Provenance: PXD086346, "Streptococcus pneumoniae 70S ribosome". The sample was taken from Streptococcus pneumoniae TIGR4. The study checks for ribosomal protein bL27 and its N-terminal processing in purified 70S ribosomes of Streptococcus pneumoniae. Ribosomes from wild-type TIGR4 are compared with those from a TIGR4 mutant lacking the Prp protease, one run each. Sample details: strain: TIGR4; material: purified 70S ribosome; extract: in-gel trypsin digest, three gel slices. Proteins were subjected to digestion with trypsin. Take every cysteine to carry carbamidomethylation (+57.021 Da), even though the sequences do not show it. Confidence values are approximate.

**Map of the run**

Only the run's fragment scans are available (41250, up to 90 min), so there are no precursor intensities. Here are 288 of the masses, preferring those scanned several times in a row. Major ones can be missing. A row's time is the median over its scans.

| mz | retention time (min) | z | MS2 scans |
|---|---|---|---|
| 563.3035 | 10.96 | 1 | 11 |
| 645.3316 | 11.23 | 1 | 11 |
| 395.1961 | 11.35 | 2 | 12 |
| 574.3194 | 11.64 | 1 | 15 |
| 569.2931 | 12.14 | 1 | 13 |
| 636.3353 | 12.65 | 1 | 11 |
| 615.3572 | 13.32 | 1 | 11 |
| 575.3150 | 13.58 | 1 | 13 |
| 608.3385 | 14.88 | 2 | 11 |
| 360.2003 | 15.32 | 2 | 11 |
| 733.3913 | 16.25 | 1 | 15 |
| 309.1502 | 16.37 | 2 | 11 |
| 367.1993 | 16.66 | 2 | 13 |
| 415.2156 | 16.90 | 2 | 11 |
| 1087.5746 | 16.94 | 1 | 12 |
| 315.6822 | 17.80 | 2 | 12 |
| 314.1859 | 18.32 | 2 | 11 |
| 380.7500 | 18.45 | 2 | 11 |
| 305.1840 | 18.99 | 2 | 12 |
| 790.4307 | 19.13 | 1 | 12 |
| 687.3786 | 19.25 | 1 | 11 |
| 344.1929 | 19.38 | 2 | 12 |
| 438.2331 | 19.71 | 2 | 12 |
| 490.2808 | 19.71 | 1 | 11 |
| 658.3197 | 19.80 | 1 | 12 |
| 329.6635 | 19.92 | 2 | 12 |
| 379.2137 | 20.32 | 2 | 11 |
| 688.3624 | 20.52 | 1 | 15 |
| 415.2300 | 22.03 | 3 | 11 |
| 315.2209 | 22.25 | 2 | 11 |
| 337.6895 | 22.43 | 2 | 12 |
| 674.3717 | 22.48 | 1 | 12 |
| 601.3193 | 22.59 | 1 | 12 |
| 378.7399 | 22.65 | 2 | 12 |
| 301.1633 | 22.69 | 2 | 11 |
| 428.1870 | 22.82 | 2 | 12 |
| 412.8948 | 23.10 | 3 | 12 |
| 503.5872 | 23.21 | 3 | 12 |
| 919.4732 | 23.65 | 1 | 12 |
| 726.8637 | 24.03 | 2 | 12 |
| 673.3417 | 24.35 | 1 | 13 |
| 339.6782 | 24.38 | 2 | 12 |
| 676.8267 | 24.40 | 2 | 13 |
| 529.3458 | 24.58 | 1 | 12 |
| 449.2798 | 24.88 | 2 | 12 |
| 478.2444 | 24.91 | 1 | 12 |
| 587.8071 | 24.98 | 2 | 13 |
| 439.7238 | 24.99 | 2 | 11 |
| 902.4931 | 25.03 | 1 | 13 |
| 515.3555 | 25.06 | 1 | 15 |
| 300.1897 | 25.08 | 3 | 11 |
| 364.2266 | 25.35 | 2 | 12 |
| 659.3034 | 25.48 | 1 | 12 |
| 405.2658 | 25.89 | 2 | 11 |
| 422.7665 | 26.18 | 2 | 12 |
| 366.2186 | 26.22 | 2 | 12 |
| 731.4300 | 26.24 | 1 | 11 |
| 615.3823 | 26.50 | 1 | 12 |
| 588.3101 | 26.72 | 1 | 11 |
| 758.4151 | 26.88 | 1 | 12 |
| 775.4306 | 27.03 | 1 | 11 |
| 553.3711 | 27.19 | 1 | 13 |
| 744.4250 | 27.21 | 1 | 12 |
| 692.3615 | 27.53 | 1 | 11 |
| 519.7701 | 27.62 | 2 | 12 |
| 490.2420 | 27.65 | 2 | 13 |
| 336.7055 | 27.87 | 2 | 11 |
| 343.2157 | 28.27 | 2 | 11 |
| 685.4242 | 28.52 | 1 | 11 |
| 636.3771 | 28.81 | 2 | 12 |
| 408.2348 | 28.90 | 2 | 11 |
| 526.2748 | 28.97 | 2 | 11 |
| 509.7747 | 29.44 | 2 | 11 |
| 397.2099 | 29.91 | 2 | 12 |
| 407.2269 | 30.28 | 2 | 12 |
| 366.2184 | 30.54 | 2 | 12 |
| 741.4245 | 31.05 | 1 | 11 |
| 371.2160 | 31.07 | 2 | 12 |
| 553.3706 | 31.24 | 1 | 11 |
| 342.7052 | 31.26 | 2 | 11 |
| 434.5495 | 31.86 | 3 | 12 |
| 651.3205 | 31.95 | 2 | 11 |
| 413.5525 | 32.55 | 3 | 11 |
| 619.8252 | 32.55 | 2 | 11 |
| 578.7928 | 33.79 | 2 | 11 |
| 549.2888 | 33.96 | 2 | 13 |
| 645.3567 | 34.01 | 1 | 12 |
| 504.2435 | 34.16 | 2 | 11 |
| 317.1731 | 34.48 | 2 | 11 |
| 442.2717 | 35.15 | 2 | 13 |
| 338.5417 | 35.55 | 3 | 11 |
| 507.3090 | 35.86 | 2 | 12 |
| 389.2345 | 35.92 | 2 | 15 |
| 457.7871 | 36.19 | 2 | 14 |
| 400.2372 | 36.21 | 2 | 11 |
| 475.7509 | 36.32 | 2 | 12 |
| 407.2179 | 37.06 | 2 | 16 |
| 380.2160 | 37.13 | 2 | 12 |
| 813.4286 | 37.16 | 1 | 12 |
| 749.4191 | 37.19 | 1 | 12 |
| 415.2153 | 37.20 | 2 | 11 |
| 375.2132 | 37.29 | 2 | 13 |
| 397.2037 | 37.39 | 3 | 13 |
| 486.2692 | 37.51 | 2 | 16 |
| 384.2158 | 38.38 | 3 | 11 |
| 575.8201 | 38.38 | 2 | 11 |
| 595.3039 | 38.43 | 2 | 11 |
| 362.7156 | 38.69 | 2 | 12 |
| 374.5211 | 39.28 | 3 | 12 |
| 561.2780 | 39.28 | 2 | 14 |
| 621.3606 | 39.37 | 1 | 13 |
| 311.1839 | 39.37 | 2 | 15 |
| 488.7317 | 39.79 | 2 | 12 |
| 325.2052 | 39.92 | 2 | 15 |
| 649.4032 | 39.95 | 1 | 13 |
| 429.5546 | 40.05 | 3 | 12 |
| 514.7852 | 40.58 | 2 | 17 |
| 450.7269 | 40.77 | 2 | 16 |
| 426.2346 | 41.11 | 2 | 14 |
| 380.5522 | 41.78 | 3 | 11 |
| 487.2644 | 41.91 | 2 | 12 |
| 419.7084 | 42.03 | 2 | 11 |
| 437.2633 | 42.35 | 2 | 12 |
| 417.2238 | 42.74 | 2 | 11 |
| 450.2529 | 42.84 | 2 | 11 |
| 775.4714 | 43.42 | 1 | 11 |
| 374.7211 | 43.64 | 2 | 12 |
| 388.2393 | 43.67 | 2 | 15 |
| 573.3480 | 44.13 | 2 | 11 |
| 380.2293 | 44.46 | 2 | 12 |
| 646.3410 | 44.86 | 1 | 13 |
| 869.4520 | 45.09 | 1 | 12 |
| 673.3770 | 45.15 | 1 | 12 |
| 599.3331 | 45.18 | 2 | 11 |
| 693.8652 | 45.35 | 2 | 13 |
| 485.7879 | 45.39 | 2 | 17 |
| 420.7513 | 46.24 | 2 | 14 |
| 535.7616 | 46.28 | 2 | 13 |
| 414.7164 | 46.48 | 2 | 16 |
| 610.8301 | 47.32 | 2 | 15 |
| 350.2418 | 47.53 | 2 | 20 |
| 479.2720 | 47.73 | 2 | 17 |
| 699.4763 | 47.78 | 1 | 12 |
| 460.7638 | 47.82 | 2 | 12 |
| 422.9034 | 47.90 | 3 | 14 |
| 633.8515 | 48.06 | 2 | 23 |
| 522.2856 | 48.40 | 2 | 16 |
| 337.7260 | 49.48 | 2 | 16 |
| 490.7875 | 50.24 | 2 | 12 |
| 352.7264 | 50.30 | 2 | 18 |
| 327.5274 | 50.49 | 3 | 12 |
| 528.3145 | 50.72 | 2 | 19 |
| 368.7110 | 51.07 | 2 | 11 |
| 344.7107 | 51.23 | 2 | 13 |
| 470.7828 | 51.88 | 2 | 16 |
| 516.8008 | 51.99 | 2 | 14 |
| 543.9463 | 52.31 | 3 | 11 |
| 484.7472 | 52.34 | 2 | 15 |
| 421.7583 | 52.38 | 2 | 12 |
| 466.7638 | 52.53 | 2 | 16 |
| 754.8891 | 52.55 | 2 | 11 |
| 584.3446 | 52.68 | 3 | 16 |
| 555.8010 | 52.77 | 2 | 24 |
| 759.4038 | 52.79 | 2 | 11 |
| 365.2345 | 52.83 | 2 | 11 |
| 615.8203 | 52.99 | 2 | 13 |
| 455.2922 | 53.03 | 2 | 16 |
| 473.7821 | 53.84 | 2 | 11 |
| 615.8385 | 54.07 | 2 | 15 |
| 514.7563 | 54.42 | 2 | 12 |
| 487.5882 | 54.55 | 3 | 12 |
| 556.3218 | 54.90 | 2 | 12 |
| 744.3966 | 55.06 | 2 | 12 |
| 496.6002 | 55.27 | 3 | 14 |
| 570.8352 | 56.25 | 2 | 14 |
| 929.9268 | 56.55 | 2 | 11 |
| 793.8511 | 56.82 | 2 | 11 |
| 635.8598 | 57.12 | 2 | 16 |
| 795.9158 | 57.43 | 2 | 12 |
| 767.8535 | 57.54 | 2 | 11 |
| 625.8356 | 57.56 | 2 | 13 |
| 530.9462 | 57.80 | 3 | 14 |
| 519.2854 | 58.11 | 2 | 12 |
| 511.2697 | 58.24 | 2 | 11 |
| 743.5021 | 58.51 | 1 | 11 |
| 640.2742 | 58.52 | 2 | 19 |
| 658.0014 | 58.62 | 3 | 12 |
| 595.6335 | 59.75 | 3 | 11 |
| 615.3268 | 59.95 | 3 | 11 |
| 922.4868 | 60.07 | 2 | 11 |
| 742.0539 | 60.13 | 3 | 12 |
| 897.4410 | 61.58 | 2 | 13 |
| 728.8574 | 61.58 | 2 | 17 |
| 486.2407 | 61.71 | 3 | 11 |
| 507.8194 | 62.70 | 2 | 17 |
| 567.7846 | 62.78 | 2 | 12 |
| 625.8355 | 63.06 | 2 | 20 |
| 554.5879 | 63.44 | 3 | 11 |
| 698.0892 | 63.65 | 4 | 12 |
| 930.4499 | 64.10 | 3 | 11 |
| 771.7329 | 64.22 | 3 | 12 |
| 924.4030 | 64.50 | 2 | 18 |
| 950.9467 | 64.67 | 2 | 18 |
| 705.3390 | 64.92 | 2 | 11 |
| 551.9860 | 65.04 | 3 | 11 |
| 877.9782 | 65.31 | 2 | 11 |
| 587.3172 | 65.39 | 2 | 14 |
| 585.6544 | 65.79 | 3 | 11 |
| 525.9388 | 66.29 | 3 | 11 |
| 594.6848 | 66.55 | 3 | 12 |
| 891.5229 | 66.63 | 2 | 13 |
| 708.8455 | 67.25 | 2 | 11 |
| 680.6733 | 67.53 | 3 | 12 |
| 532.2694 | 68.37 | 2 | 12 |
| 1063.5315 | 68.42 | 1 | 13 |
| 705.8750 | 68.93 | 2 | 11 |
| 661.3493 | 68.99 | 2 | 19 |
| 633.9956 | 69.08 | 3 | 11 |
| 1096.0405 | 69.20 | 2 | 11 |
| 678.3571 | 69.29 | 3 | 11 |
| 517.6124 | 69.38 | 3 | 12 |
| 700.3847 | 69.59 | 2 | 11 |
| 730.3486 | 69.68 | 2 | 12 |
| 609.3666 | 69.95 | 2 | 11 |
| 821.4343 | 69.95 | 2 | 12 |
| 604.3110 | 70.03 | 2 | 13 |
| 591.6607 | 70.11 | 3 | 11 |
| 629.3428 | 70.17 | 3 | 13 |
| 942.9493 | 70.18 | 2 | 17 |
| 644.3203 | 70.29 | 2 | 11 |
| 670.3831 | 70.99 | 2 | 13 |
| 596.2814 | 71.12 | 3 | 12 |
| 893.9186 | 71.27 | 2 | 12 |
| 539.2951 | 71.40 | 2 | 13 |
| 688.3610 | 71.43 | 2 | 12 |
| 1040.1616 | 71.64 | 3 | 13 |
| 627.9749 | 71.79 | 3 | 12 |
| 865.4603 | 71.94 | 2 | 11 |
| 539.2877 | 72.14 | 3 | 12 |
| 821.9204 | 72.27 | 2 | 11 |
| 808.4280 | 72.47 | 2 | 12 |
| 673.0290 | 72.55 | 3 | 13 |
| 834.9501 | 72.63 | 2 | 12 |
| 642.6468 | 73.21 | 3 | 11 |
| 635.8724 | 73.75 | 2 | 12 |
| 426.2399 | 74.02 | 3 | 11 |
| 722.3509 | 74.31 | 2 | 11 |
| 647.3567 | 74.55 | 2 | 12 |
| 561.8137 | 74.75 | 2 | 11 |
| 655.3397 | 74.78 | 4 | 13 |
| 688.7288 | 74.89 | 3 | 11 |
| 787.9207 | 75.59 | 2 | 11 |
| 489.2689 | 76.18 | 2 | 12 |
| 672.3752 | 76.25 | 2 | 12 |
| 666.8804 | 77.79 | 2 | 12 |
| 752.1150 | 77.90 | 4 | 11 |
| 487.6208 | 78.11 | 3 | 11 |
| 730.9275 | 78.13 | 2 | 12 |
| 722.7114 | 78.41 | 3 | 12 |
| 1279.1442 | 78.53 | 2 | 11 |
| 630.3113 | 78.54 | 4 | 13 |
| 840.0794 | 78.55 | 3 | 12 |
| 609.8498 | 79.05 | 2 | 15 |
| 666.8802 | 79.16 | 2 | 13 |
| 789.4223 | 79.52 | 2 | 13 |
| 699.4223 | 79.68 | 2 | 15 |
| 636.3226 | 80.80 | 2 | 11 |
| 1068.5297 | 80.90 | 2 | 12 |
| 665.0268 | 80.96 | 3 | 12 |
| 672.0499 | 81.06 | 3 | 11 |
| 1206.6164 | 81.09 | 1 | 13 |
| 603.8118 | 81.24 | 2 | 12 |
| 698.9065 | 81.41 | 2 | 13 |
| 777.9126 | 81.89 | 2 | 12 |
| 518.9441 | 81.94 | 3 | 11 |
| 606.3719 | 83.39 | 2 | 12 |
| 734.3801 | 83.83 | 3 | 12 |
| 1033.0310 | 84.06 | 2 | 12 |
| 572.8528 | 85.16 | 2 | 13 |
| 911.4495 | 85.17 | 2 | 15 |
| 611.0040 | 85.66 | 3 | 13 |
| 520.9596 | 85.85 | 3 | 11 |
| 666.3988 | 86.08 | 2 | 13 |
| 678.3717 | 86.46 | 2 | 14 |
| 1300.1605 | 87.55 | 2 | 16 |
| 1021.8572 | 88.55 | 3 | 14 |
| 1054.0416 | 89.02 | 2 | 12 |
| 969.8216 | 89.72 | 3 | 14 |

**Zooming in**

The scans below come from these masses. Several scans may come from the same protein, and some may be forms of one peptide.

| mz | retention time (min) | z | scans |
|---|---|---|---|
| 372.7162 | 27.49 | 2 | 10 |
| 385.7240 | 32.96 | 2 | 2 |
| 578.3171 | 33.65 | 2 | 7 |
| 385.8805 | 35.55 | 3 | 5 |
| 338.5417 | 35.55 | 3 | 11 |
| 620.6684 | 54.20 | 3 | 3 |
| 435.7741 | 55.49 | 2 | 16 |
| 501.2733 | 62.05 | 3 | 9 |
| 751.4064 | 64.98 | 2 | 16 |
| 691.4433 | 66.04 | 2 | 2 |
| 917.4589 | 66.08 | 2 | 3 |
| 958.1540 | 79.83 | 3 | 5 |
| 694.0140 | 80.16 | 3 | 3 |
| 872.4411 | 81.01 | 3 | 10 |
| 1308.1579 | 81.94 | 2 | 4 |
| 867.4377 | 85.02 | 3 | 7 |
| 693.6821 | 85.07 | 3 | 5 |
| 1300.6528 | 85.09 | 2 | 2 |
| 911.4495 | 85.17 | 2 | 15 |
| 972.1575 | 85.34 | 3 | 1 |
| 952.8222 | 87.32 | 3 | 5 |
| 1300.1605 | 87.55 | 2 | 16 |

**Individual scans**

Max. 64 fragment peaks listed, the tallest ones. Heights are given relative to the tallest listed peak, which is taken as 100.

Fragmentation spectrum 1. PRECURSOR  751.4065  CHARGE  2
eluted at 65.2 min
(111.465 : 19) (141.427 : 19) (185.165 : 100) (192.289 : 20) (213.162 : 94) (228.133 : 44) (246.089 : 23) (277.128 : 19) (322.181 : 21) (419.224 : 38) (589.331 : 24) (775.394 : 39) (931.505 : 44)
Annotation: 185.17 -> a2, 213.16 -> b2, 228.13 -> internal-LN, 246.09 -> internal-NM, 419.22 -> y4, 589.33 -> y6, 775.39 -> y8
Matches:
- IVLNMGVGEAVSNAK (confidence 90%)
From: Large ribosomal subunit protein uL5 (rplE, Q97SV1)

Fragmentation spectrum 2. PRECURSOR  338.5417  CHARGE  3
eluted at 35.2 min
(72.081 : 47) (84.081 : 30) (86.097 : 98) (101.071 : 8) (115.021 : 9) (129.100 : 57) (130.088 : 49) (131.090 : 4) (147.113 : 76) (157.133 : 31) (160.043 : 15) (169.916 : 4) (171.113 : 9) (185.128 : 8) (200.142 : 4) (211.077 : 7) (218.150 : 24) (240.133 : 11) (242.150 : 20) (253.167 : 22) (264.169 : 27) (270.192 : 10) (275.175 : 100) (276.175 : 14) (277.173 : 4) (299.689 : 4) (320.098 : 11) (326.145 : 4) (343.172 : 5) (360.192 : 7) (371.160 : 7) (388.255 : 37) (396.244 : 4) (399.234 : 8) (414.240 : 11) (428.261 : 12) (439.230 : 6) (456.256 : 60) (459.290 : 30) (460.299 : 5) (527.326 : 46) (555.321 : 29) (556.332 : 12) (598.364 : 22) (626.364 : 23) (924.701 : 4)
Annotation: 72.08 -> immonium V, 84.08 -> immonium K-NH3, 86.10 -> immonium L/I, 130.09 -> y1-NH3, 131.09 -> y1-NH3 isotope, 147.11 -> y1, 157.13 -> internal-AI-CO, 171.11 -> internal-VA, 185.13 -> internal-AI, 218.15 -> y2, 242.15 -> internal-AIG, 253.17 -> b2-NH3, 270.19 -> b2, 343.17 -> internal-REG, 388.26 -> y4, 399.23 -> b3, 428.26 -> a4, 439.23 -> b4-NH3, 456.26 -> b4, 459.29 -> y5, 527.33 -> a5, 555.32 -> b5, 598.36 -> a6, 626.36 -> b6
Matches:
- LREGVAIGAK (confidence 99%)
From: Large ribosomal subunit protein uL5 (rplE, Q97SV1)

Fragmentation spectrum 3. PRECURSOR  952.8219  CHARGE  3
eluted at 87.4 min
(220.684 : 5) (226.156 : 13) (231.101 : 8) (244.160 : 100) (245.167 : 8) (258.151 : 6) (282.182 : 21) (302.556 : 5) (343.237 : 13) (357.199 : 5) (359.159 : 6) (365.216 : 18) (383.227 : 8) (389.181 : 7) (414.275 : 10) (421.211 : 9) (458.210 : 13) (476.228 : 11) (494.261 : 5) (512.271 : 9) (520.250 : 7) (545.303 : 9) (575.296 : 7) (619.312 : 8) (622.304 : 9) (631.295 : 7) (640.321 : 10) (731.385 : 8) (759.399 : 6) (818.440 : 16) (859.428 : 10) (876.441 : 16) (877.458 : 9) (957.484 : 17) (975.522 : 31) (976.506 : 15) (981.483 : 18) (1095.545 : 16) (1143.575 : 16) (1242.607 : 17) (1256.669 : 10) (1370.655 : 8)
Annotation: 226.16 -> y2-H2O, 282.18 -> internal-PAL, 343.24 -> y3, 357.20 -> y7-H2O++, 383.23 -> internal-PALT, 389.18 -> internal-SVMA, 414.28 -> y4, 421.21 -> b3, 512.27 -> internal-PALTE, 545.30 -> y5, 818.44 -> y8, 859.43 -> b7-NH3, 876.44 -> b7, 975.52 -> b8, 1095.55 -> y10, 1242.61 -> y11, 1256.67 -> b11, 1370.66 -> y12
Matches:
- EKYLNEVVPALTEQFNYSSVMAVPK (confidence 90%)
From: Large ribosomal subunit protein uL5 (rplE, Q97SV1)

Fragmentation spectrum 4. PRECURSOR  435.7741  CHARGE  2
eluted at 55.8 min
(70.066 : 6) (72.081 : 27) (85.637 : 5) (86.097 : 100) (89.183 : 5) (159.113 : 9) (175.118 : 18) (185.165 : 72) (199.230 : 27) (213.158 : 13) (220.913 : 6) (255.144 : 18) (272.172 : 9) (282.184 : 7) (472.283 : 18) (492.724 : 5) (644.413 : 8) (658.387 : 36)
Annotation: 70.07 -> immonium P, 72.08 -> immonium V, 86.10 -> immonium L/I, 175.12 -> y1, 185.17 -> a2, 213.16 -> b2, 255.14 -> y2-NH3, 272.17 -> y2, 282.18 -> b3-H2O, 472.28 -> y4, 658.39 -> y6
Matches:
- LVSVSLPR (confidence 99%)
From: Large ribosomal subunit protein uL5 (rplE, Q97SV1)

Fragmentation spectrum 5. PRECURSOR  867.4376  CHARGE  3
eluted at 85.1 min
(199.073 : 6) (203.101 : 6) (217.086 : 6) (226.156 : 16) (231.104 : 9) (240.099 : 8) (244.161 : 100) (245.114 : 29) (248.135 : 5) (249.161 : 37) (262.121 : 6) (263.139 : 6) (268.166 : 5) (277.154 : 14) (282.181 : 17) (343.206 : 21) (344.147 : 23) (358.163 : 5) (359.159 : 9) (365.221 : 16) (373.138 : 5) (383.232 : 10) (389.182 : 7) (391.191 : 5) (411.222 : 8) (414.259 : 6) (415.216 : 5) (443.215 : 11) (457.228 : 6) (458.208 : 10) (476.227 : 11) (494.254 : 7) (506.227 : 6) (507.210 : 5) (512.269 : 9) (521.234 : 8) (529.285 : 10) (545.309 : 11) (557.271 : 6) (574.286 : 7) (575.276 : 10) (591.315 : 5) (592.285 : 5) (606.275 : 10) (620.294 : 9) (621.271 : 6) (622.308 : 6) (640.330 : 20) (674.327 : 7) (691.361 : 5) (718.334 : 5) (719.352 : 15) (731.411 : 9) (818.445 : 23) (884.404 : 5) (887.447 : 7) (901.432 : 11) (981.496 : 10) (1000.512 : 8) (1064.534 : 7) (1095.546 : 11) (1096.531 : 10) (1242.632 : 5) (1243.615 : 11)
Relative to scan 3, this peptide measures about 256.15 Da lighter. Recurring here: scan 3's y5, y8, y10 and y11. Moved by the same mass: that scan's b7 to 620.29 (b5 here), b8 to 719.35 (b6 here).
Annotation: 226.16 -> y2-H2O, 249.16 -> a2, 268.17 -> internal-VPA, 277.15 -> b2, 282.18 -> internal-PAL, 344.15 -> internal-N[Deamidated]EV, 358.16 -> internal-LN[Deamidated]E, 389.18 -> internal-SVMA, 415.22 -> internal-ALTE, 443.22 -> internal-N[Deamidated]EVV, 457.23 -> internal-LN[Deamidated]EV, 506.23 -> internal-TEQF, 512.27 -> internal-PALTE, 521.23 -> b4, 545.31 -> y5, 620.29 -> b5, 640.33 -> internal-PALTEQ, 691.36 -> a6, 719.35 -> b6, 731.41 -> y7, 818.45 -> y8, 887.45 -> b8, 981.50 -> y9, 1095.55 -> y10, 1096.53 -> y20-NH3++, 1242.63 -> y11
Matches:
- YLN[Deamidated]EVVPALTEQFNYSSVMAVPK (confidence 90%)
From: Large ribosomal subunit protein uL5 (rplE, Q97SV1)

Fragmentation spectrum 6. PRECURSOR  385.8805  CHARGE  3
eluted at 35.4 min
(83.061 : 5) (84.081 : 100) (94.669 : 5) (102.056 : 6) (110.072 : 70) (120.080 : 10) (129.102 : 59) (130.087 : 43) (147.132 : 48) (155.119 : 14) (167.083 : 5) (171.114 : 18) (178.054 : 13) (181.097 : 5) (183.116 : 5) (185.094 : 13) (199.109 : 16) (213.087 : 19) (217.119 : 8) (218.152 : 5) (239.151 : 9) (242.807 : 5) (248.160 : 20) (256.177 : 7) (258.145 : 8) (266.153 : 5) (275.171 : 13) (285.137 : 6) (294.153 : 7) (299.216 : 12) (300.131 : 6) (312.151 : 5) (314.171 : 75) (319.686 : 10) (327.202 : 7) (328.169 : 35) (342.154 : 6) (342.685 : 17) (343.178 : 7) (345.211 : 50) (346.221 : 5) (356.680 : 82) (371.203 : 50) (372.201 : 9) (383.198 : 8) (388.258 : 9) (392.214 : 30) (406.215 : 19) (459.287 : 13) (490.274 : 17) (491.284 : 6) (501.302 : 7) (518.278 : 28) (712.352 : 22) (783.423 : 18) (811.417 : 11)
Annotation: 84.08 -> immonium K-NH3, 110.07 -> immonium H, 120.08 -> b2-NH3++, 129.10 -> y1-H2O, 130.09 -> y1-NH3, 171.11 -> internal-PT-CO, 181.10 -> internal-PT-H2O, 199.11 -> internal-PT, 239.15 -> b2-NH3, 248.16 -> y2, 256.18 -> b2, 319.69 -> y6++, 327.20 -> y3-H2O, 328.17 -> b5++, 342.15 -> internal-FHG, 345.21 -> y3, 356.68 -> b6++, 371.20 -> b3, 406.22 -> b7++, 490.27 -> a4, 501.30 -> y5, 518.28 -> b4, 712.35 -> b6, 783.42 -> a7, 811.42 -> b7
Matches:
- VRDFHGVPTK (confidence 99%)
From: Large ribosomal subunit protein uL5 (rplE, Q97SV1)

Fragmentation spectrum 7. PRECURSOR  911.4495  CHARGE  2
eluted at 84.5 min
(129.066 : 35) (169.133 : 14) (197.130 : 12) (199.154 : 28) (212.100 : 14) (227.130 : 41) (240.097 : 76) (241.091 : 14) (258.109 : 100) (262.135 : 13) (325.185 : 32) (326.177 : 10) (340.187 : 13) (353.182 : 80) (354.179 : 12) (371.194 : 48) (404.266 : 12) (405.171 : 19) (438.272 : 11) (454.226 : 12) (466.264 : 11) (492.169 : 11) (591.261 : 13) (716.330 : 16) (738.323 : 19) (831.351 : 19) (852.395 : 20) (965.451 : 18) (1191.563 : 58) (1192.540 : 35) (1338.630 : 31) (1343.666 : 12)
Annotation: 240.10 -> b2-H2O, 258.11 -> b2, 262.14 -> y2, 340.19 -> internal-PEI, 353.18 -> b3-H2O, 371.19 -> b3, 454.23 -> internal-PEIN, 466.26 -> b4-H2O, 492.17 -> internal-NFDD, 591.26 -> y5, 738.32 -> y6, 965.45 -> y8, 1191.56 -> y10, 1338.63 -> y11
Matches:
- EQLIFPEINFDDVDK (confidence 99%)
From: Large ribosomal subunit protein uL5 (rplE, Q97SV1)

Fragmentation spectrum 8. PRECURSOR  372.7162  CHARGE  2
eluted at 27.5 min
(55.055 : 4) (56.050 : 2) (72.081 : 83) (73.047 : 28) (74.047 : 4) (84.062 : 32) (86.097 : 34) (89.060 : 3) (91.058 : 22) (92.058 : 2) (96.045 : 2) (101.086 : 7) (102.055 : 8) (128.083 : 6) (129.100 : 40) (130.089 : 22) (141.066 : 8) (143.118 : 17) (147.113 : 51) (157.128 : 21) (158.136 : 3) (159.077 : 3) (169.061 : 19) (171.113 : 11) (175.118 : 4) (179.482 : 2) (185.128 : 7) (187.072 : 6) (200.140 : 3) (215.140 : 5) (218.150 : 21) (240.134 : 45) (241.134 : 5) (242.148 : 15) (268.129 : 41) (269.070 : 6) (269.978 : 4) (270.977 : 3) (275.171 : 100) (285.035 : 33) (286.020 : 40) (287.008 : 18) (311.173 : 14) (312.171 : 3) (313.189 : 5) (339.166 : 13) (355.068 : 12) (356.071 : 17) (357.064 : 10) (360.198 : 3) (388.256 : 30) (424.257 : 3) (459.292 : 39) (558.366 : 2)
Relative to scan 2, the neutral mass is about 269.19 Da lighter. The peaks in common include scan 2's y1, y2, y4 and y5. Shifted by that mass: scan 2's b4 to 187.07 (b2 here).
Annotation: 72.08 -> immonium V, 86.10 -> immonium L/I, 102.06 -> a1, 143.12 -> internal-VA-CO, 147.11 -> y1, 159.08 -> a2, 169.06 -> b2-H2O, 171.11 -> internal-VA, 185.13 -> internal-AI, 187.07 -> b2, 200.14 -> y2-H2O, 218.15 -> y2, 242.15 -> internal-AIG, 268.13 -> b3-H2O, 275.17 -> y3, 313.19 -> internal-AIGA, 339.17 -> b4-H2O, 388.26 -> y4, 459.29 -> y5, 558.37 -> y6
Matches:
- EGVAIGAK (confidence 99%)
From: Large ribosomal subunit protein uL5 (rplE, Q97SV1)

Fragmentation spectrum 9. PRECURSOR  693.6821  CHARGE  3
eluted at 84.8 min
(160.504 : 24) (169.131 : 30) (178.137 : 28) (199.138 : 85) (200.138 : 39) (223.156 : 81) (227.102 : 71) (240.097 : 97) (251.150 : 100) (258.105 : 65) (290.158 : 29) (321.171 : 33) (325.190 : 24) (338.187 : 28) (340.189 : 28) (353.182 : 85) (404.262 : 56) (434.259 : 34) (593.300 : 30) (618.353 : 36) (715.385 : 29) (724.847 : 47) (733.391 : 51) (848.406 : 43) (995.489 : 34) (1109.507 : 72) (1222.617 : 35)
Compared with scan 7, this peptide measures about 257.14 Da heavier. Recurring here: that scan's b2. Shifted by that mass: that scan's y5 to 848.41 (y7 here), y8 to 1222.62 (y10 here).
Annotation: 227.10 -> internal-PE, 240.10 -> b2-H2O, 258.11 -> b2, 353.18 -> b3-H2O, 404.26 -> y3, 618.35 -> y5, 715.39 -> y6-H2O, 724.85 -> y12++, 733.39 -> y6, 848.41 -> y7, 995.49 -> y8, 1109.51 -> y9, 1222.62 -> y10
Matches:
- EQLIFPEINFDDVDKTR (confidence 99%)
From: Large ribosomal subunit protein uL5 (rplE, Q97SV1)

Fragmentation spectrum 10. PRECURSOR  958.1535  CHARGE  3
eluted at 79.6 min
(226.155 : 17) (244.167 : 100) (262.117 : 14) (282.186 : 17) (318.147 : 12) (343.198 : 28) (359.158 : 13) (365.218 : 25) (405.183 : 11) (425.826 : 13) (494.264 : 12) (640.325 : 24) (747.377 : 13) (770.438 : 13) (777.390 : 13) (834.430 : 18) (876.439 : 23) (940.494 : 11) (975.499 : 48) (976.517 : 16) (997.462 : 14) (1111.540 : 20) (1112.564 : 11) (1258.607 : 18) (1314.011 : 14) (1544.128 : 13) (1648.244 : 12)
Compared with scan 3, the neutral mass is about 15.99 Da heavier. Shared peaks include that scan's b7. Shifted by that mass: that scan's y8 to 834.43, y10 to 1111.54, y11 to 1258.61.
Annotation: 226.16 -> y2-H2O, 244.17 -> y2, 262.12 -> internal-FN, 318.15 -> internal-VM[Oxidation]A, 640.33 -> internal-PALTEQ, 770.44 -> y8-CH4SO, 777.39 -> b6, 834.43 -> y8, 876.44 -> b7, 975.50 -> b8, 1111.54 -> y10, 1258.61 -> y11
Matches:
- EKYLNEVVPALTEQFNYSSVM[Oxidation]AVPK (confidence 90%)
From: Large ribosomal subunit protein uL5 (rplE, Q97SV1)

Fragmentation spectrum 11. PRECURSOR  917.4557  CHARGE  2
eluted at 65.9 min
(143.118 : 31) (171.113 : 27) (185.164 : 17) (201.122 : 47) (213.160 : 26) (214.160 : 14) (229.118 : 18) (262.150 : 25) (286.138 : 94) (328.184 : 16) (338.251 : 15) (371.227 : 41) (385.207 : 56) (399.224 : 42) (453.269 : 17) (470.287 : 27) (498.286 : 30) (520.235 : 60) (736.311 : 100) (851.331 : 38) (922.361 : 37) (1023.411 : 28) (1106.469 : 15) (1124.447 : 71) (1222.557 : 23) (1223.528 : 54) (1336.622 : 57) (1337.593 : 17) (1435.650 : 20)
Annotation: 143.12 -> a2, 171.11 -> b2, 185.16 -> internal-IV-CO, 201.12 -> internal-VT, 213.16 -> internal-IV, 229.12 -> internal-LD, 262.15 -> y2, 286.14 -> b3, 328.18 -> internal-DIV, 371.23 -> a4, 399.22 -> b4, 498.29 -> b5, 520.24 -> y4, 736.31 -> y6, 851.33 -> y7, 922.36 -> y8, 1023.41 -> y9, 1106.47 -> y10-H2O, 1124.45 -> y10, 1223.53 -> y11, 1336.62 -> y12
Matches:
- GLDIVIVTTAN[Deamidated]TDEESR (confidence 99%)
From: Large ribosomal subunit protein uL5 (rplE, Q97SV1)

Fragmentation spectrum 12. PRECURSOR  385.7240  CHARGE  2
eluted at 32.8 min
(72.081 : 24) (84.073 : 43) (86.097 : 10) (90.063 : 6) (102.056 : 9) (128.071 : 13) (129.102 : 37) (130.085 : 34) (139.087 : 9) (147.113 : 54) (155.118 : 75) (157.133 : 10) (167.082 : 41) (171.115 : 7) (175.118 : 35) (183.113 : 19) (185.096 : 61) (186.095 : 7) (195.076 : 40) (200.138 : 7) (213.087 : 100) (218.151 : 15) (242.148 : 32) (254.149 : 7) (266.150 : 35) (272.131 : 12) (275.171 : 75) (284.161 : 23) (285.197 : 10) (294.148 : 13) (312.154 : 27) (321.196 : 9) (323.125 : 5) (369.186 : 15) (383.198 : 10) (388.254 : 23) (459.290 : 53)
Relative to scan 8, the neutral mass is about 26.02 Da heavier. Shared peaks include scan 8's y1, y2, y3, y4 and y5. Moved by the same mass: scan 8's b2 to 213.09.
Annotation: 72.08 -> immonium V, 86.10 -> immonium L/I, 102.06 -> immonium E, 128.07 -> a1, 129.10 -> y1-H2O, 130.09 -> y1-NH3, 147.11 -> y1, 185.10 -> a2, 195.08 -> b2-H2O, 200.14 -> y2-H2O, 213.09 -> b2, 218.15 -> y2, 242.15 -> internal-AIG, 275.17 -> y3, 284.16 -> a3, 294.15 -> b3-H2O, 312.15 -> b3, 383.20 -> b4, 388.25 -> y4, 459.29 -> y5
Matches:
- [Delta:H(2)C(2)]-EGVAIGAK (confidence 85%)
- none of these (confidence 15%)
From: Large ribosomal subunit protein uL5 (rplE, Q97SV1)

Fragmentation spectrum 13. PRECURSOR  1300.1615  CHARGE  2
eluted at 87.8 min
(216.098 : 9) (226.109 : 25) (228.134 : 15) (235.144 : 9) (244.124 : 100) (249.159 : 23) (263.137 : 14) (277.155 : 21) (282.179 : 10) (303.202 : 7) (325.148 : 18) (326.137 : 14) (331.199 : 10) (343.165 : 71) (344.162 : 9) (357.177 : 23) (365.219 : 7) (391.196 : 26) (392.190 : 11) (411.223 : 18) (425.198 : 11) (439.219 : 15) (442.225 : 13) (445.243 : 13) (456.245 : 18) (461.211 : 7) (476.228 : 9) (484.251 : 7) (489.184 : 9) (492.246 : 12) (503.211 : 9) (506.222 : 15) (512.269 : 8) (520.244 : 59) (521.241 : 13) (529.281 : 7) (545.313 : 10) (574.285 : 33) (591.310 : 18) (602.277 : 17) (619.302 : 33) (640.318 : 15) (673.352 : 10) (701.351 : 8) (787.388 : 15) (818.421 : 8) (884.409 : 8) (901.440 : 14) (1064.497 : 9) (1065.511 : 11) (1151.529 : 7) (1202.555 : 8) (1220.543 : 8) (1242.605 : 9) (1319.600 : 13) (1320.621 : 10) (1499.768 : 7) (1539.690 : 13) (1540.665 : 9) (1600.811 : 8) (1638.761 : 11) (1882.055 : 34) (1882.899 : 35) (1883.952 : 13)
Relative to scan 5, the neutral mass is about 0.98 Da lighter. Recurring here: that scan's b2, y5 and y11. Shifted by that mass: scan 5's b4 to 520.24, b5 to 619.30.
Annotation: 249.16 -> a2, 277.16 -> b2, 282.18 -> internal-PAL, 357.18 -> internal-LNE, 391.20 -> b3, 456.25 -> internal-LNEV, 492.25 -> a4, 503.21 -> b4-NH3, 506.22 -> internal-TEQF, 512.27 -> internal-PALTE, 520.24 -> b4, 545.31 -> y5, 591.31 -> a5, 602.28 -> b5-NH3, 619.30 -> b5, 701.35 -> b6-NH3, 1242.61 -> y11, 1600.81 -> b14-H2O
Matches:
- YLNEVVPALTEQFNYSSVMAVPK (confidence 90%)
From: Large ribosomal subunit protein uL5 (rplE, Q97SV1)

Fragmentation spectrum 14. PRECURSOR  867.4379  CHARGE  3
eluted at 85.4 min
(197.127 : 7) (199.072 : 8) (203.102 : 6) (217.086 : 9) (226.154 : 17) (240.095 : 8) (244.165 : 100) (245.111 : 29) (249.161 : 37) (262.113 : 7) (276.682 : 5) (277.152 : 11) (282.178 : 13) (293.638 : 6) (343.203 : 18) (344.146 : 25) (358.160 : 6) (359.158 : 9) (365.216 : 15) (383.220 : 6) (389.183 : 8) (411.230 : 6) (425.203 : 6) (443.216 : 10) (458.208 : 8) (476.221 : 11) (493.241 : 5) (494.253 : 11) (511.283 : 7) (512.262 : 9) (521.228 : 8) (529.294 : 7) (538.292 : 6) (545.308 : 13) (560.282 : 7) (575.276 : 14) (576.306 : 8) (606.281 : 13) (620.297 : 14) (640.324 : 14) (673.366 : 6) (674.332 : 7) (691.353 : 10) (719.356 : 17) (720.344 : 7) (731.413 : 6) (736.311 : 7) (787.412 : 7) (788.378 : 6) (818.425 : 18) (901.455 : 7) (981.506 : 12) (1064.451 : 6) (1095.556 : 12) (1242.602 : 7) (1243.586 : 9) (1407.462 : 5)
Same precursor as scan 5 and at about the same time. Recurring here: that scan's b2, b4, b5, b6, y5, y7, y9 and y10.
Annotation: 226.15 -> y2-H2O, 244.17 -> y2, 249.16 -> a2, 277.15 -> b2, 344.15 -> internal-N[Deamidated]EV, 358.16 -> internal-LN[Deamidated]E, 359.16 -> internal-TEQ, 389.18 -> internal-SVMA, 443.22 -> internal-N[Deamidated]EVV, 521.23 -> b4, 545.31 -> y5, 620.30 -> b5, 719.36 -> b6, 731.41 -> y7, 981.51 -> y9, 1095.56 -> y10, 1242.60 -> y11
Matches:
- YLN[Deamidated]EVVPALTEQFNYSSVMAVPK (confidence 85%)
- none of these (confidence 15%)
From: Large ribosomal subunit protein uL5 (rplE, Q97SV1)

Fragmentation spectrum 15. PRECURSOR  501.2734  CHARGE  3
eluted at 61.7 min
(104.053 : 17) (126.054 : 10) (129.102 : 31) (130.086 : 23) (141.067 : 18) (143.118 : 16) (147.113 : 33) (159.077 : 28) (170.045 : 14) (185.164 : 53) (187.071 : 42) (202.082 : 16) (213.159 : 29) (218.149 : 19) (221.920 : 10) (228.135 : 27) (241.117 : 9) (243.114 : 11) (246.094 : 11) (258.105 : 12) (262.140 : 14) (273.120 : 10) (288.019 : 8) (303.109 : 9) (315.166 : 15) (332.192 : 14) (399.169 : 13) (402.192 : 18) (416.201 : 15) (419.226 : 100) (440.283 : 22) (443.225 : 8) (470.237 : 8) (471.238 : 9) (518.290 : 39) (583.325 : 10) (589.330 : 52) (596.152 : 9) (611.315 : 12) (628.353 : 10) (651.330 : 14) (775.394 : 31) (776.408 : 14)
Same neutral mass as scan 1, in a different charge state, but 4 min earlier. Shared peaks include scan 1's b2, y4, y6 and y8.
Annotation: 104.05 -> immonium M, 129.10 -> y1-H2O, 130.09 -> y1-NH3, 147.11 -> y1, 159.08 -> internal-GE-CO, 185.16 -> a2, 187.07 -> internal-GE, 202.08 -> internal-SN, 213.16 -> b2, 218.15 -> y2, 228.14 -> internal-LN, 273.12 -> internal-SNA, 303.11 -> internal-NMG, 315.17 -> y3-NH3, 332.19 -> y3, 402.19 -> y4-NH3, 419.23 -> y4, 440.28 -> b4, 518.29 -> y5, 589.33 -> y6, 611.32 -> b6-NH3, 628.35 -> b6, 775.39 -> y8
Matches:
- IVLNMGVGEAVSNAK (confidence 99%)
From: Large ribosomal subunit protein uL5 (rplE, Q97SV1)

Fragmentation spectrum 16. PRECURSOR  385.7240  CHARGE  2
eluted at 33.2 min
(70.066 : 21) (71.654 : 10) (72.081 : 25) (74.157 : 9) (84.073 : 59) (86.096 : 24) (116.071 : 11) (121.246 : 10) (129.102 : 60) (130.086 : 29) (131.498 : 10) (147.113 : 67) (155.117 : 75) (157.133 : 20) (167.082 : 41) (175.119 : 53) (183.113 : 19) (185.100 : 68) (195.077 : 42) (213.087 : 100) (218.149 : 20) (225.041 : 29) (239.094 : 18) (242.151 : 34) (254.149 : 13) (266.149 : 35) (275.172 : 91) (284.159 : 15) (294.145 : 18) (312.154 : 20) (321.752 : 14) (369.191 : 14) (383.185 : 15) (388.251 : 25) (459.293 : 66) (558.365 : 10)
The same precursor as scan 12 and at about the same time. Recurring here: that scan's b2, b3, y1, y2, y3, y4 and y5.
Annotation: 72.08 -> immonium V, 86.10 -> immonium L/I, 129.10 -> y1-H2O, 130.09 -> y1-NH3, 147.11 -> y1, 195.08 -> b2-H2O, 213.09 -> b2, 218.15 -> y2, 242.15 -> internal-AIG, 275.17 -> y3, 284.16 -> a3, 294.15 -> b3-H2O, 312.15 -> b3, 383.19 -> b4, 388.25 -> y4, 459.29 -> y5, 558.37 -> y6
Matches:
- [Delta:H(2)C(2)]-EGVAIGAK (confidence 85%)
- none of these (confidence 15%)
From: Large ribosomal subunit protein uL5 (rplE, Q97SV1)

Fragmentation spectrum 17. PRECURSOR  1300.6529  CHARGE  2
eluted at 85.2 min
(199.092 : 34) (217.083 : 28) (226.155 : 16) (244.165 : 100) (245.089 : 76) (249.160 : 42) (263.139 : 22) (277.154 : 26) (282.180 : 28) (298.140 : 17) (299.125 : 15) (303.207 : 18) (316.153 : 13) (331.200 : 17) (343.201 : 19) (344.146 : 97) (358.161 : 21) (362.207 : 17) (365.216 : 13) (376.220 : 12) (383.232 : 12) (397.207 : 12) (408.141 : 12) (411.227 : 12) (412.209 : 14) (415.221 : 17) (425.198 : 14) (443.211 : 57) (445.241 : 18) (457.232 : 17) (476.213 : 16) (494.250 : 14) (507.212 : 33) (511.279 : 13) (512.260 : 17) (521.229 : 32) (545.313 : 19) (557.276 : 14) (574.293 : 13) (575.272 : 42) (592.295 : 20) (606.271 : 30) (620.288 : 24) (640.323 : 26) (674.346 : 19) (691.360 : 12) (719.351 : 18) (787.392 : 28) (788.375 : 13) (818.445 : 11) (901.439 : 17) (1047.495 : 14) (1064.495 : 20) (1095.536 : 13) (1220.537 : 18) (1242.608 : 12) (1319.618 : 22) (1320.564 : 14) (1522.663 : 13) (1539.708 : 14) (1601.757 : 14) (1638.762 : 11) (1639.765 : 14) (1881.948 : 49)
The same neutral mass as scan 5, in a different charge state and at about the same time. Shared peaks include that scan's b2, b4, b5, b6, y5, y8, y10 and y11.
Annotation: 226.16 -> y2-H2O, 244.17 -> y2, 249.16 -> a2, 277.15 -> b2, 282.18 -> internal-PAL, 344.15 -> internal-N[Deamidated]EV, 358.16 -> internal-LN[Deamidated]E, 415.22 -> internal-ALTE, 443.21 -> internal-N[Deamidated]EVV, 457.23 -> internal-LN[Deamidated]EV, 521.23 -> b4, 545.31 -> y5, 592.30 -> a5, 620.29 -> b5, 691.36 -> a6, 719.35 -> b6, 818.45 -> y8, 1095.54 -> y10, 1242.61 -> y11, 1601.76 -> b14-H2O, 1881.95 -> y17
Matches:
- YLN[Deamidated]EVVPALTEQFNYSSVMAVPK (confidence 90%)
From: Large ribosomal subunit protein uL5 (rplE, Q97SV1)

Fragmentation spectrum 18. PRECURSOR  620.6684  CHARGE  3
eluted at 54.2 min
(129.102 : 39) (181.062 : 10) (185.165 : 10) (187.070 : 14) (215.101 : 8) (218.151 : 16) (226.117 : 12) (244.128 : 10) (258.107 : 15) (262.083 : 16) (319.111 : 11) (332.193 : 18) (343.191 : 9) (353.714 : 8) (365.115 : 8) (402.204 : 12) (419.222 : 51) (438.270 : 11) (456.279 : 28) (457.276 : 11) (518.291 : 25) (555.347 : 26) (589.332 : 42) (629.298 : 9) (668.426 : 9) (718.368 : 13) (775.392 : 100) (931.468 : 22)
Compared with scan 1, this peptide measures about 358.18 Da heavier. Shared peaks include that scan's y4, y6 and y8.
Annotation: 129.10 -> y1-H2O, 187.07 -> internal-GE, 215.10 -> b2, 218.15 -> y2, 244.13 -> internal-DK, 258.11 -> internal-GEA, 262.08 -> internal-NM[Oxidation], 332.19 -> y3, 343.19 -> b3, 419.22 -> y4, 438.27 -> b4-H2O, 456.28 -> b4, 518.29 -> y5, 555.35 -> b5, 589.33 -> y6, 668.43 -> b6, 718.37 -> y7, 775.39 -> y8, 931.47 -> y10
Matches:
- VDKIVLNM[Oxidation]GVGEAVSNAK (confidence 99%)
From: Large ribosomal subunit protein uL5 (rplE, Q97SV1)

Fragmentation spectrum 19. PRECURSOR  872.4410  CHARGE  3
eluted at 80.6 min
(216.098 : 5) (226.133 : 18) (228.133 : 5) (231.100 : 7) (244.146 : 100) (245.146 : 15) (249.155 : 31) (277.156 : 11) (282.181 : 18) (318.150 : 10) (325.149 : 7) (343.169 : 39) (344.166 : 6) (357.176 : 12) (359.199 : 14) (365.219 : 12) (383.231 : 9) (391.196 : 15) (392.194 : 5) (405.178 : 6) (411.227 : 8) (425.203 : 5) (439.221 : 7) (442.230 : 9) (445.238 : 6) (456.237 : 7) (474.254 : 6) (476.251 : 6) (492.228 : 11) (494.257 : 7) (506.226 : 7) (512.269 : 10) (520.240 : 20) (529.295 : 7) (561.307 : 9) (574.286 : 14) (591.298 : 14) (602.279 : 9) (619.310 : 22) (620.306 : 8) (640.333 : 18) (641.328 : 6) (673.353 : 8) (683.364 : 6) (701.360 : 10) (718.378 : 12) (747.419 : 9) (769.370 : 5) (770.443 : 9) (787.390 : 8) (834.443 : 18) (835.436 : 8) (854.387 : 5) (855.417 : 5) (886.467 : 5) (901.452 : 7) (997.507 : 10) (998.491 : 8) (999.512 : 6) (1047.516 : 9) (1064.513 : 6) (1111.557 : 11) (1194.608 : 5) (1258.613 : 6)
Compared with scan 13, the neutral mass is about 15.99 Da heavier. Recurring here: that scan's b2, b3, b4 and b5. Moved by the same mass: scan 13's y5 to 561.31, y11 to 1258.61.
Annotation: 249.16 -> a2, 277.16 -> b2, 282.18 -> internal-PAL, 318.15 -> internal-VM[Oxidation]A, 357.18 -> internal-LNE, 383.23 -> internal-PALT, 391.20 -> b3, 405.18 -> internal-EQF, 442.23 -> internal-NEVV, 506.23 -> internal-TEQF, 512.27 -> internal-PALTE, 520.24 -> b4, 561.31 -> y5, 602.28 -> b5-NH3, 619.31 -> b5, 640.33 -> internal-PALTEQ, 701.36 -> b6-NH3, 718.38 -> b6, 747.42 -> y7, 770.44 -> y8-CH4SO, 834.44 -> y8, 886.47 -> b8, 997.51 -> y9, 1111.56 -> y10, 1258.61 -> y11
Matches:
- YLNEVVPALTEQFNYSSVM[Oxidation]AVPK (confidence 99%)
From: Large ribosomal subunit protein uL5 (rplE, Q97SV1)

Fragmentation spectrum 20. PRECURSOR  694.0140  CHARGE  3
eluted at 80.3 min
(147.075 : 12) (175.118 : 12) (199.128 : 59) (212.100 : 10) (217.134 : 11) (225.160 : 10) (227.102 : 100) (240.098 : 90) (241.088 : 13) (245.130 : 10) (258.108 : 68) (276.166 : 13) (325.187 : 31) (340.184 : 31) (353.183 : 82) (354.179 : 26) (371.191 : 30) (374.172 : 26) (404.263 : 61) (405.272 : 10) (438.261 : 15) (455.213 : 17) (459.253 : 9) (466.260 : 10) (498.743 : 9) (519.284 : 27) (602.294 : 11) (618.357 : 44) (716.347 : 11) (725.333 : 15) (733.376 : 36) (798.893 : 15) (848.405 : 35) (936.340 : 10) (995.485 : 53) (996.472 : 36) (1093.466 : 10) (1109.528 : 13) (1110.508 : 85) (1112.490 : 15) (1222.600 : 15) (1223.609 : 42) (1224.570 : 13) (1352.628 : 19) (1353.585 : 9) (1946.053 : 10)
Relative to scan 9, the neutral mass is about 1.00 Da heavier. Recurring here: that scan's b2, y3, y5, y6, y7 and y8. Moved by the same mass, divided by the ion's charge: scan 9's y9 to 1110.51, y10 to 1223.61, y12++ to 725.33.
Annotation: 175.12 -> y1, 227.10 -> internal-PE, 240.10 -> b2-H2O, 258.11 -> b2, 276.17 -> y2, 340.18 -> internal-PEI, 353.18 -> b3-H2O, 371.19 -> b3, 374.17 -> internal-FPE, 404.26 -> y3, 455.21 -> internal-PEIN[Deamidated], 466.26 -> b4-H2O, 519.28 -> y4, 618.36 -> y5, 716.35 -> y6-NH3, 725.33 -> y12++, 733.38 -> y6, 798.89 -> y13++, 848.41 -> y7, 995.49 -> y8, 1093.47 -> y9-NH3, 1110.51 -> y9, 1223.61 -> y10, 1352.63 -> y11
Matches:
- EQLIFPEIN[Deamidated]FDDVDKTR (confidence 90%)
From: Large ribosomal subunit protein uL5 (rplE, Q97SV1)

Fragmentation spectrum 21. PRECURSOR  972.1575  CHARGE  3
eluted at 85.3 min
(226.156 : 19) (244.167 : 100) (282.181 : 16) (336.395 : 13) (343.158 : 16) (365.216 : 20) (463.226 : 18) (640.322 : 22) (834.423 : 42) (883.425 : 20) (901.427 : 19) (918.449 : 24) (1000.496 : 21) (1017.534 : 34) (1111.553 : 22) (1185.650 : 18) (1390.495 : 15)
Annotation: 226.16 -> y2-H2O, 244.17 -> y2, 282.18 -> internal-PAL, 463.23 -> b3, 834.42 -> y8, 901.43 -> b7-NH3, 918.45 -> b7, 1000.50 -> b8-NH3, 1017.53 -> b8, 1111.55 -> y10
Matches:
- [Acetyl]-EKYLNEVVPALTEQFNYSSVM[Oxidation]AVPK (confidence 35%)
- none of these (confidence 65%)
From: Large ribosomal subunit protein uL5 (rplE, Q97SV1), if the peptide is right

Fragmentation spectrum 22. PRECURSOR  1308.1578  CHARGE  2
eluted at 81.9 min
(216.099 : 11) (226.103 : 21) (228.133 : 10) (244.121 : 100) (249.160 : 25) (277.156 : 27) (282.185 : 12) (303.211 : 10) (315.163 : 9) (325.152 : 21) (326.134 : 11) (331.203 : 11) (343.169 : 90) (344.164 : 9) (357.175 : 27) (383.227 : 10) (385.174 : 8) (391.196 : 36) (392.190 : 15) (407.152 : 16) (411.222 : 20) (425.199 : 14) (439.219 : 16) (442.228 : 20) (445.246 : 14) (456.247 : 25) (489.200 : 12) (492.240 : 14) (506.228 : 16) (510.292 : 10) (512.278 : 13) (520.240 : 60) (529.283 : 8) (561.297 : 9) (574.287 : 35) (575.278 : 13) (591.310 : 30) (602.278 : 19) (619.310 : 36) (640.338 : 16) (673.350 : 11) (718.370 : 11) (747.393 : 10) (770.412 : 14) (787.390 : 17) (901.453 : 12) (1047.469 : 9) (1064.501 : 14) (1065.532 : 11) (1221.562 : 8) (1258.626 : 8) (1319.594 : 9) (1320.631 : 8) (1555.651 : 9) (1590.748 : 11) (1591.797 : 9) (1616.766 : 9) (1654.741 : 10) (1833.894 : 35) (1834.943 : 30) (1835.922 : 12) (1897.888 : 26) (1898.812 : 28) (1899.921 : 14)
Same neutral mass as scan 19, at another charge. The peaks in common include that scan's b2, b3, b4, b5, b6, y5 and y11.
Annotation: 249.16 -> a2, 277.16 -> b2, 357.18 -> internal-LNE, 383.23 -> internal-PALT, 391.20 -> b3, 442.23 -> internal-NEVV, 456.25 -> internal-LNEV, 506.23 -> internal-TEQF, 520.24 -> b4, 561.30 -> y5, 591.31 -> a5, 602.28 -> b5-NH3, 619.31 -> b5, 718.37 -> b6, 747.39 -> y7, 1258.63 -> y11, 1616.77 -> y14
Matches:
- YLNEVVPALTEQFNYSSVM[Oxidation]AVPK (confidence 90%)
From: Large ribosomal subunit protein uL5 (rplE, Q97SV1)

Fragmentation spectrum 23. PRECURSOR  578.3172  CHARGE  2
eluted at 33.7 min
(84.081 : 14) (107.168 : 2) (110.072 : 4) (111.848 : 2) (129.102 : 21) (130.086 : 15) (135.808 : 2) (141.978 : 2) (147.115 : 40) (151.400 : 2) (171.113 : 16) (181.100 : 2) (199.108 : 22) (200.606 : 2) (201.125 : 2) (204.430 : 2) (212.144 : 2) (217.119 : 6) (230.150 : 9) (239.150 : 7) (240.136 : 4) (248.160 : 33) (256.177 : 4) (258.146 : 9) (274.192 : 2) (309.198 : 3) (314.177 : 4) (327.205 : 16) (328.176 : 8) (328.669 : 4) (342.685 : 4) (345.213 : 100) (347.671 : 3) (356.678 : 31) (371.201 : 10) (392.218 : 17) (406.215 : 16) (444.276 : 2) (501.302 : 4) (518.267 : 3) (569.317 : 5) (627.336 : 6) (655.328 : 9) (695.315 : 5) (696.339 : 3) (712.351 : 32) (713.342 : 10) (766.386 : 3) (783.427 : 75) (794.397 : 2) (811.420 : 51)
Same neutral mass as scan 6, in a different charge state, but 2 min earlier. The peaks in common include that scan's b4, b6, b6++, b7, b7++, y2, y3 and y5.
Annotation: 84.08 -> immonium K-NH3, 110.07 -> immonium H, 129.10 -> y1-H2O, 130.09 -> y1-NH3, 147.12 -> y1, 171.11 -> internal-PT-CO, 199.11 -> internal-PT, 230.15 -> y2-H2O, 239.15 -> b2-NH3, 248.16 -> y2, 256.18 -> b2, 327.21 -> y3-H2O, 345.21 -> y3, 347.67 -> b6-H2O++, 356.68 -> b6++, 371.20 -> b3, 406.22 -> b7++, 444.28 -> y4, 501.30 -> y5, 518.27 -> b4, 569.32 -> p-H2O++, 627.34 -> a5, 655.33 -> b5, 695.32 -> b6-NH3, 712.35 -> b6, 783.43 -> a7, 794.40 -> b7-NH3, 811.42 -> b7
Matches:
- VRDFHGVPTK (confidence 99%)
From: Large ribosomal subunit protein uL5 (rplE, Q97SV1)

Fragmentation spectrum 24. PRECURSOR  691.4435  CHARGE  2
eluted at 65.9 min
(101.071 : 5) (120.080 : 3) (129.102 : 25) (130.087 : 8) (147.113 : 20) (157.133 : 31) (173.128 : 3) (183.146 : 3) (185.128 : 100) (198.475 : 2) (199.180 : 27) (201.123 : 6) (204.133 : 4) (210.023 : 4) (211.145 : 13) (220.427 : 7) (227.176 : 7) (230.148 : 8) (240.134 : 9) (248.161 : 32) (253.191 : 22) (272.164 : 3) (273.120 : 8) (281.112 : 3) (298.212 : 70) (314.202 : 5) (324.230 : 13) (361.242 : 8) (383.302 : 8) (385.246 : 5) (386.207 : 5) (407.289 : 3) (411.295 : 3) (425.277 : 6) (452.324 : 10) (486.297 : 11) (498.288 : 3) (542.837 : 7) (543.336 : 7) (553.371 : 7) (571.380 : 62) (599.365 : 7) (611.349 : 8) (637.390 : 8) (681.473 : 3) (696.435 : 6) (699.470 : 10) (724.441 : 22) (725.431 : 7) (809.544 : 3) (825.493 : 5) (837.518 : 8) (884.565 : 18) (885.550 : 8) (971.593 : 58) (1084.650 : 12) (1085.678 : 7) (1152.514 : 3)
Annotation: 101.07 -> immonium Q, 129.10 -> y1-H2O, 130.09 -> y1-NH3, 147.11 -> y1, 157.13 -> a2, 173.13 -> internal-IS-CO, 185.13 -> b2, 199.18 -> internal-LI-CO, 201.12 -> internal-IS, 211.15 -> internal-PL, 227.18 -> internal-LI, 230.15 -> y2-H2O, 248.16 -> y2, 273.12 -> internal-SGQ, 298.21 -> b3, 324.23 -> internal-PLI, 361.24 -> y3, 383.30 -> a4, 385.25 -> internal-ALIS, 411.30 -> b4, 425.28 -> internal-PLIT, 452.32 -> internal-KPLI, 486.30 -> y9++, 542.84 -> y10++, 543.34 -> y10++ isotope, 553.37 -> y5-H2O, 571.38 -> y5, 681.47 -> y6-H2O, 699.47 -> y6, 884.57 -> y8, 971.59 -> y9
Matches:
- LALISGQKPLITK (confidence 99%)
From: Large ribosomal subunit protein uL5 (rplE, Q97SV1)

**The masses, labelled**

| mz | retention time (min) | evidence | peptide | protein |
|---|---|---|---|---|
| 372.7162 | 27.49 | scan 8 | EGVAIGAK | rplE |
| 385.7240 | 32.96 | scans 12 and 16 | [Delta:H(2)C(2)]-EGVAIGAK | rplE |
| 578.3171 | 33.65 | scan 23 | VRDFHGVPTK | rplE |
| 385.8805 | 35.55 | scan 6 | VRDFHGVPTK | rplE |
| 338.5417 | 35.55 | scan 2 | LREGVAIGAK | rplE |
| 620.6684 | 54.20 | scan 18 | VDKIVLNM[Oxidation]GVGEAVSNAK | rplE |
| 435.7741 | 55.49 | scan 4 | LVSVSLPR | rplE |
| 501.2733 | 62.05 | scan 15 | IVLNMGVGEAVSNAK | rplE |
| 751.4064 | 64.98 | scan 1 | IVLNMGVGEAVSNAK | rplE |
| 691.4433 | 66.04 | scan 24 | LALISGQKPLITK | rplE |
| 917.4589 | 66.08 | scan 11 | GLDIVIVTTAN[Deamidated]TDEESR | rplE |
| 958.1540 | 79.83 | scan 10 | EKYLNEVVPALTEQFNYSSVM[Oxidation]AVPK | rplE |
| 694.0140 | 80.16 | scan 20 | EQLIFPEIN[Deamidated]FDDVDKTR | rplE |
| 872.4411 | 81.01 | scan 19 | YLNEVVPALTEQFNYSSVM[Oxidation]AVPK | rplE |
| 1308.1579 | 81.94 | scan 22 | YLNEVVPALTEQFNYSSVM[Oxidation]AVPK | rplE |
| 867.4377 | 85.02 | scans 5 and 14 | YLN[Deamidated]EVVPALTEQFNYSSVMAVPK | rplE |
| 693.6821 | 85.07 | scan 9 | EQLIFPEINFDDVDKTR | rplE |
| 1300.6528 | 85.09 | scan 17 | YLN[Deamidated]EVVPALTEQFNYSSVMAVPK | rplE |
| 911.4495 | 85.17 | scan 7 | EQLIFPEINFDDVDK | rplE |
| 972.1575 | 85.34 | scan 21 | [Acetyl]-EKYLNEVVPALTEQFNYSSVM[Oxidation]AVPK (only a guess) | rplE, if the peptide is right |
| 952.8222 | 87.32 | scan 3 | EKYLNEVVPALTEQFNYSSVMAVPK | rplE |
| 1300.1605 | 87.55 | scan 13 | YLNEVVPALTEQFNYSSVMAVPK | rplE |

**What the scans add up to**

- Scans 1, 2, 3, 4, 5, 6, 7, 8, 9, 10, 11, 12, 13, 14, 15, 16, 17, 18, 19, 20, 22, 23 and 24: 12 peptides of Large ribosomal subunit protein uL5 (rplE, Q97SV1). These scans cover residues 7-49, 58-70, 80-89, 104-121 and 135-168 of its 180 residues. Scan 21 may belong here too.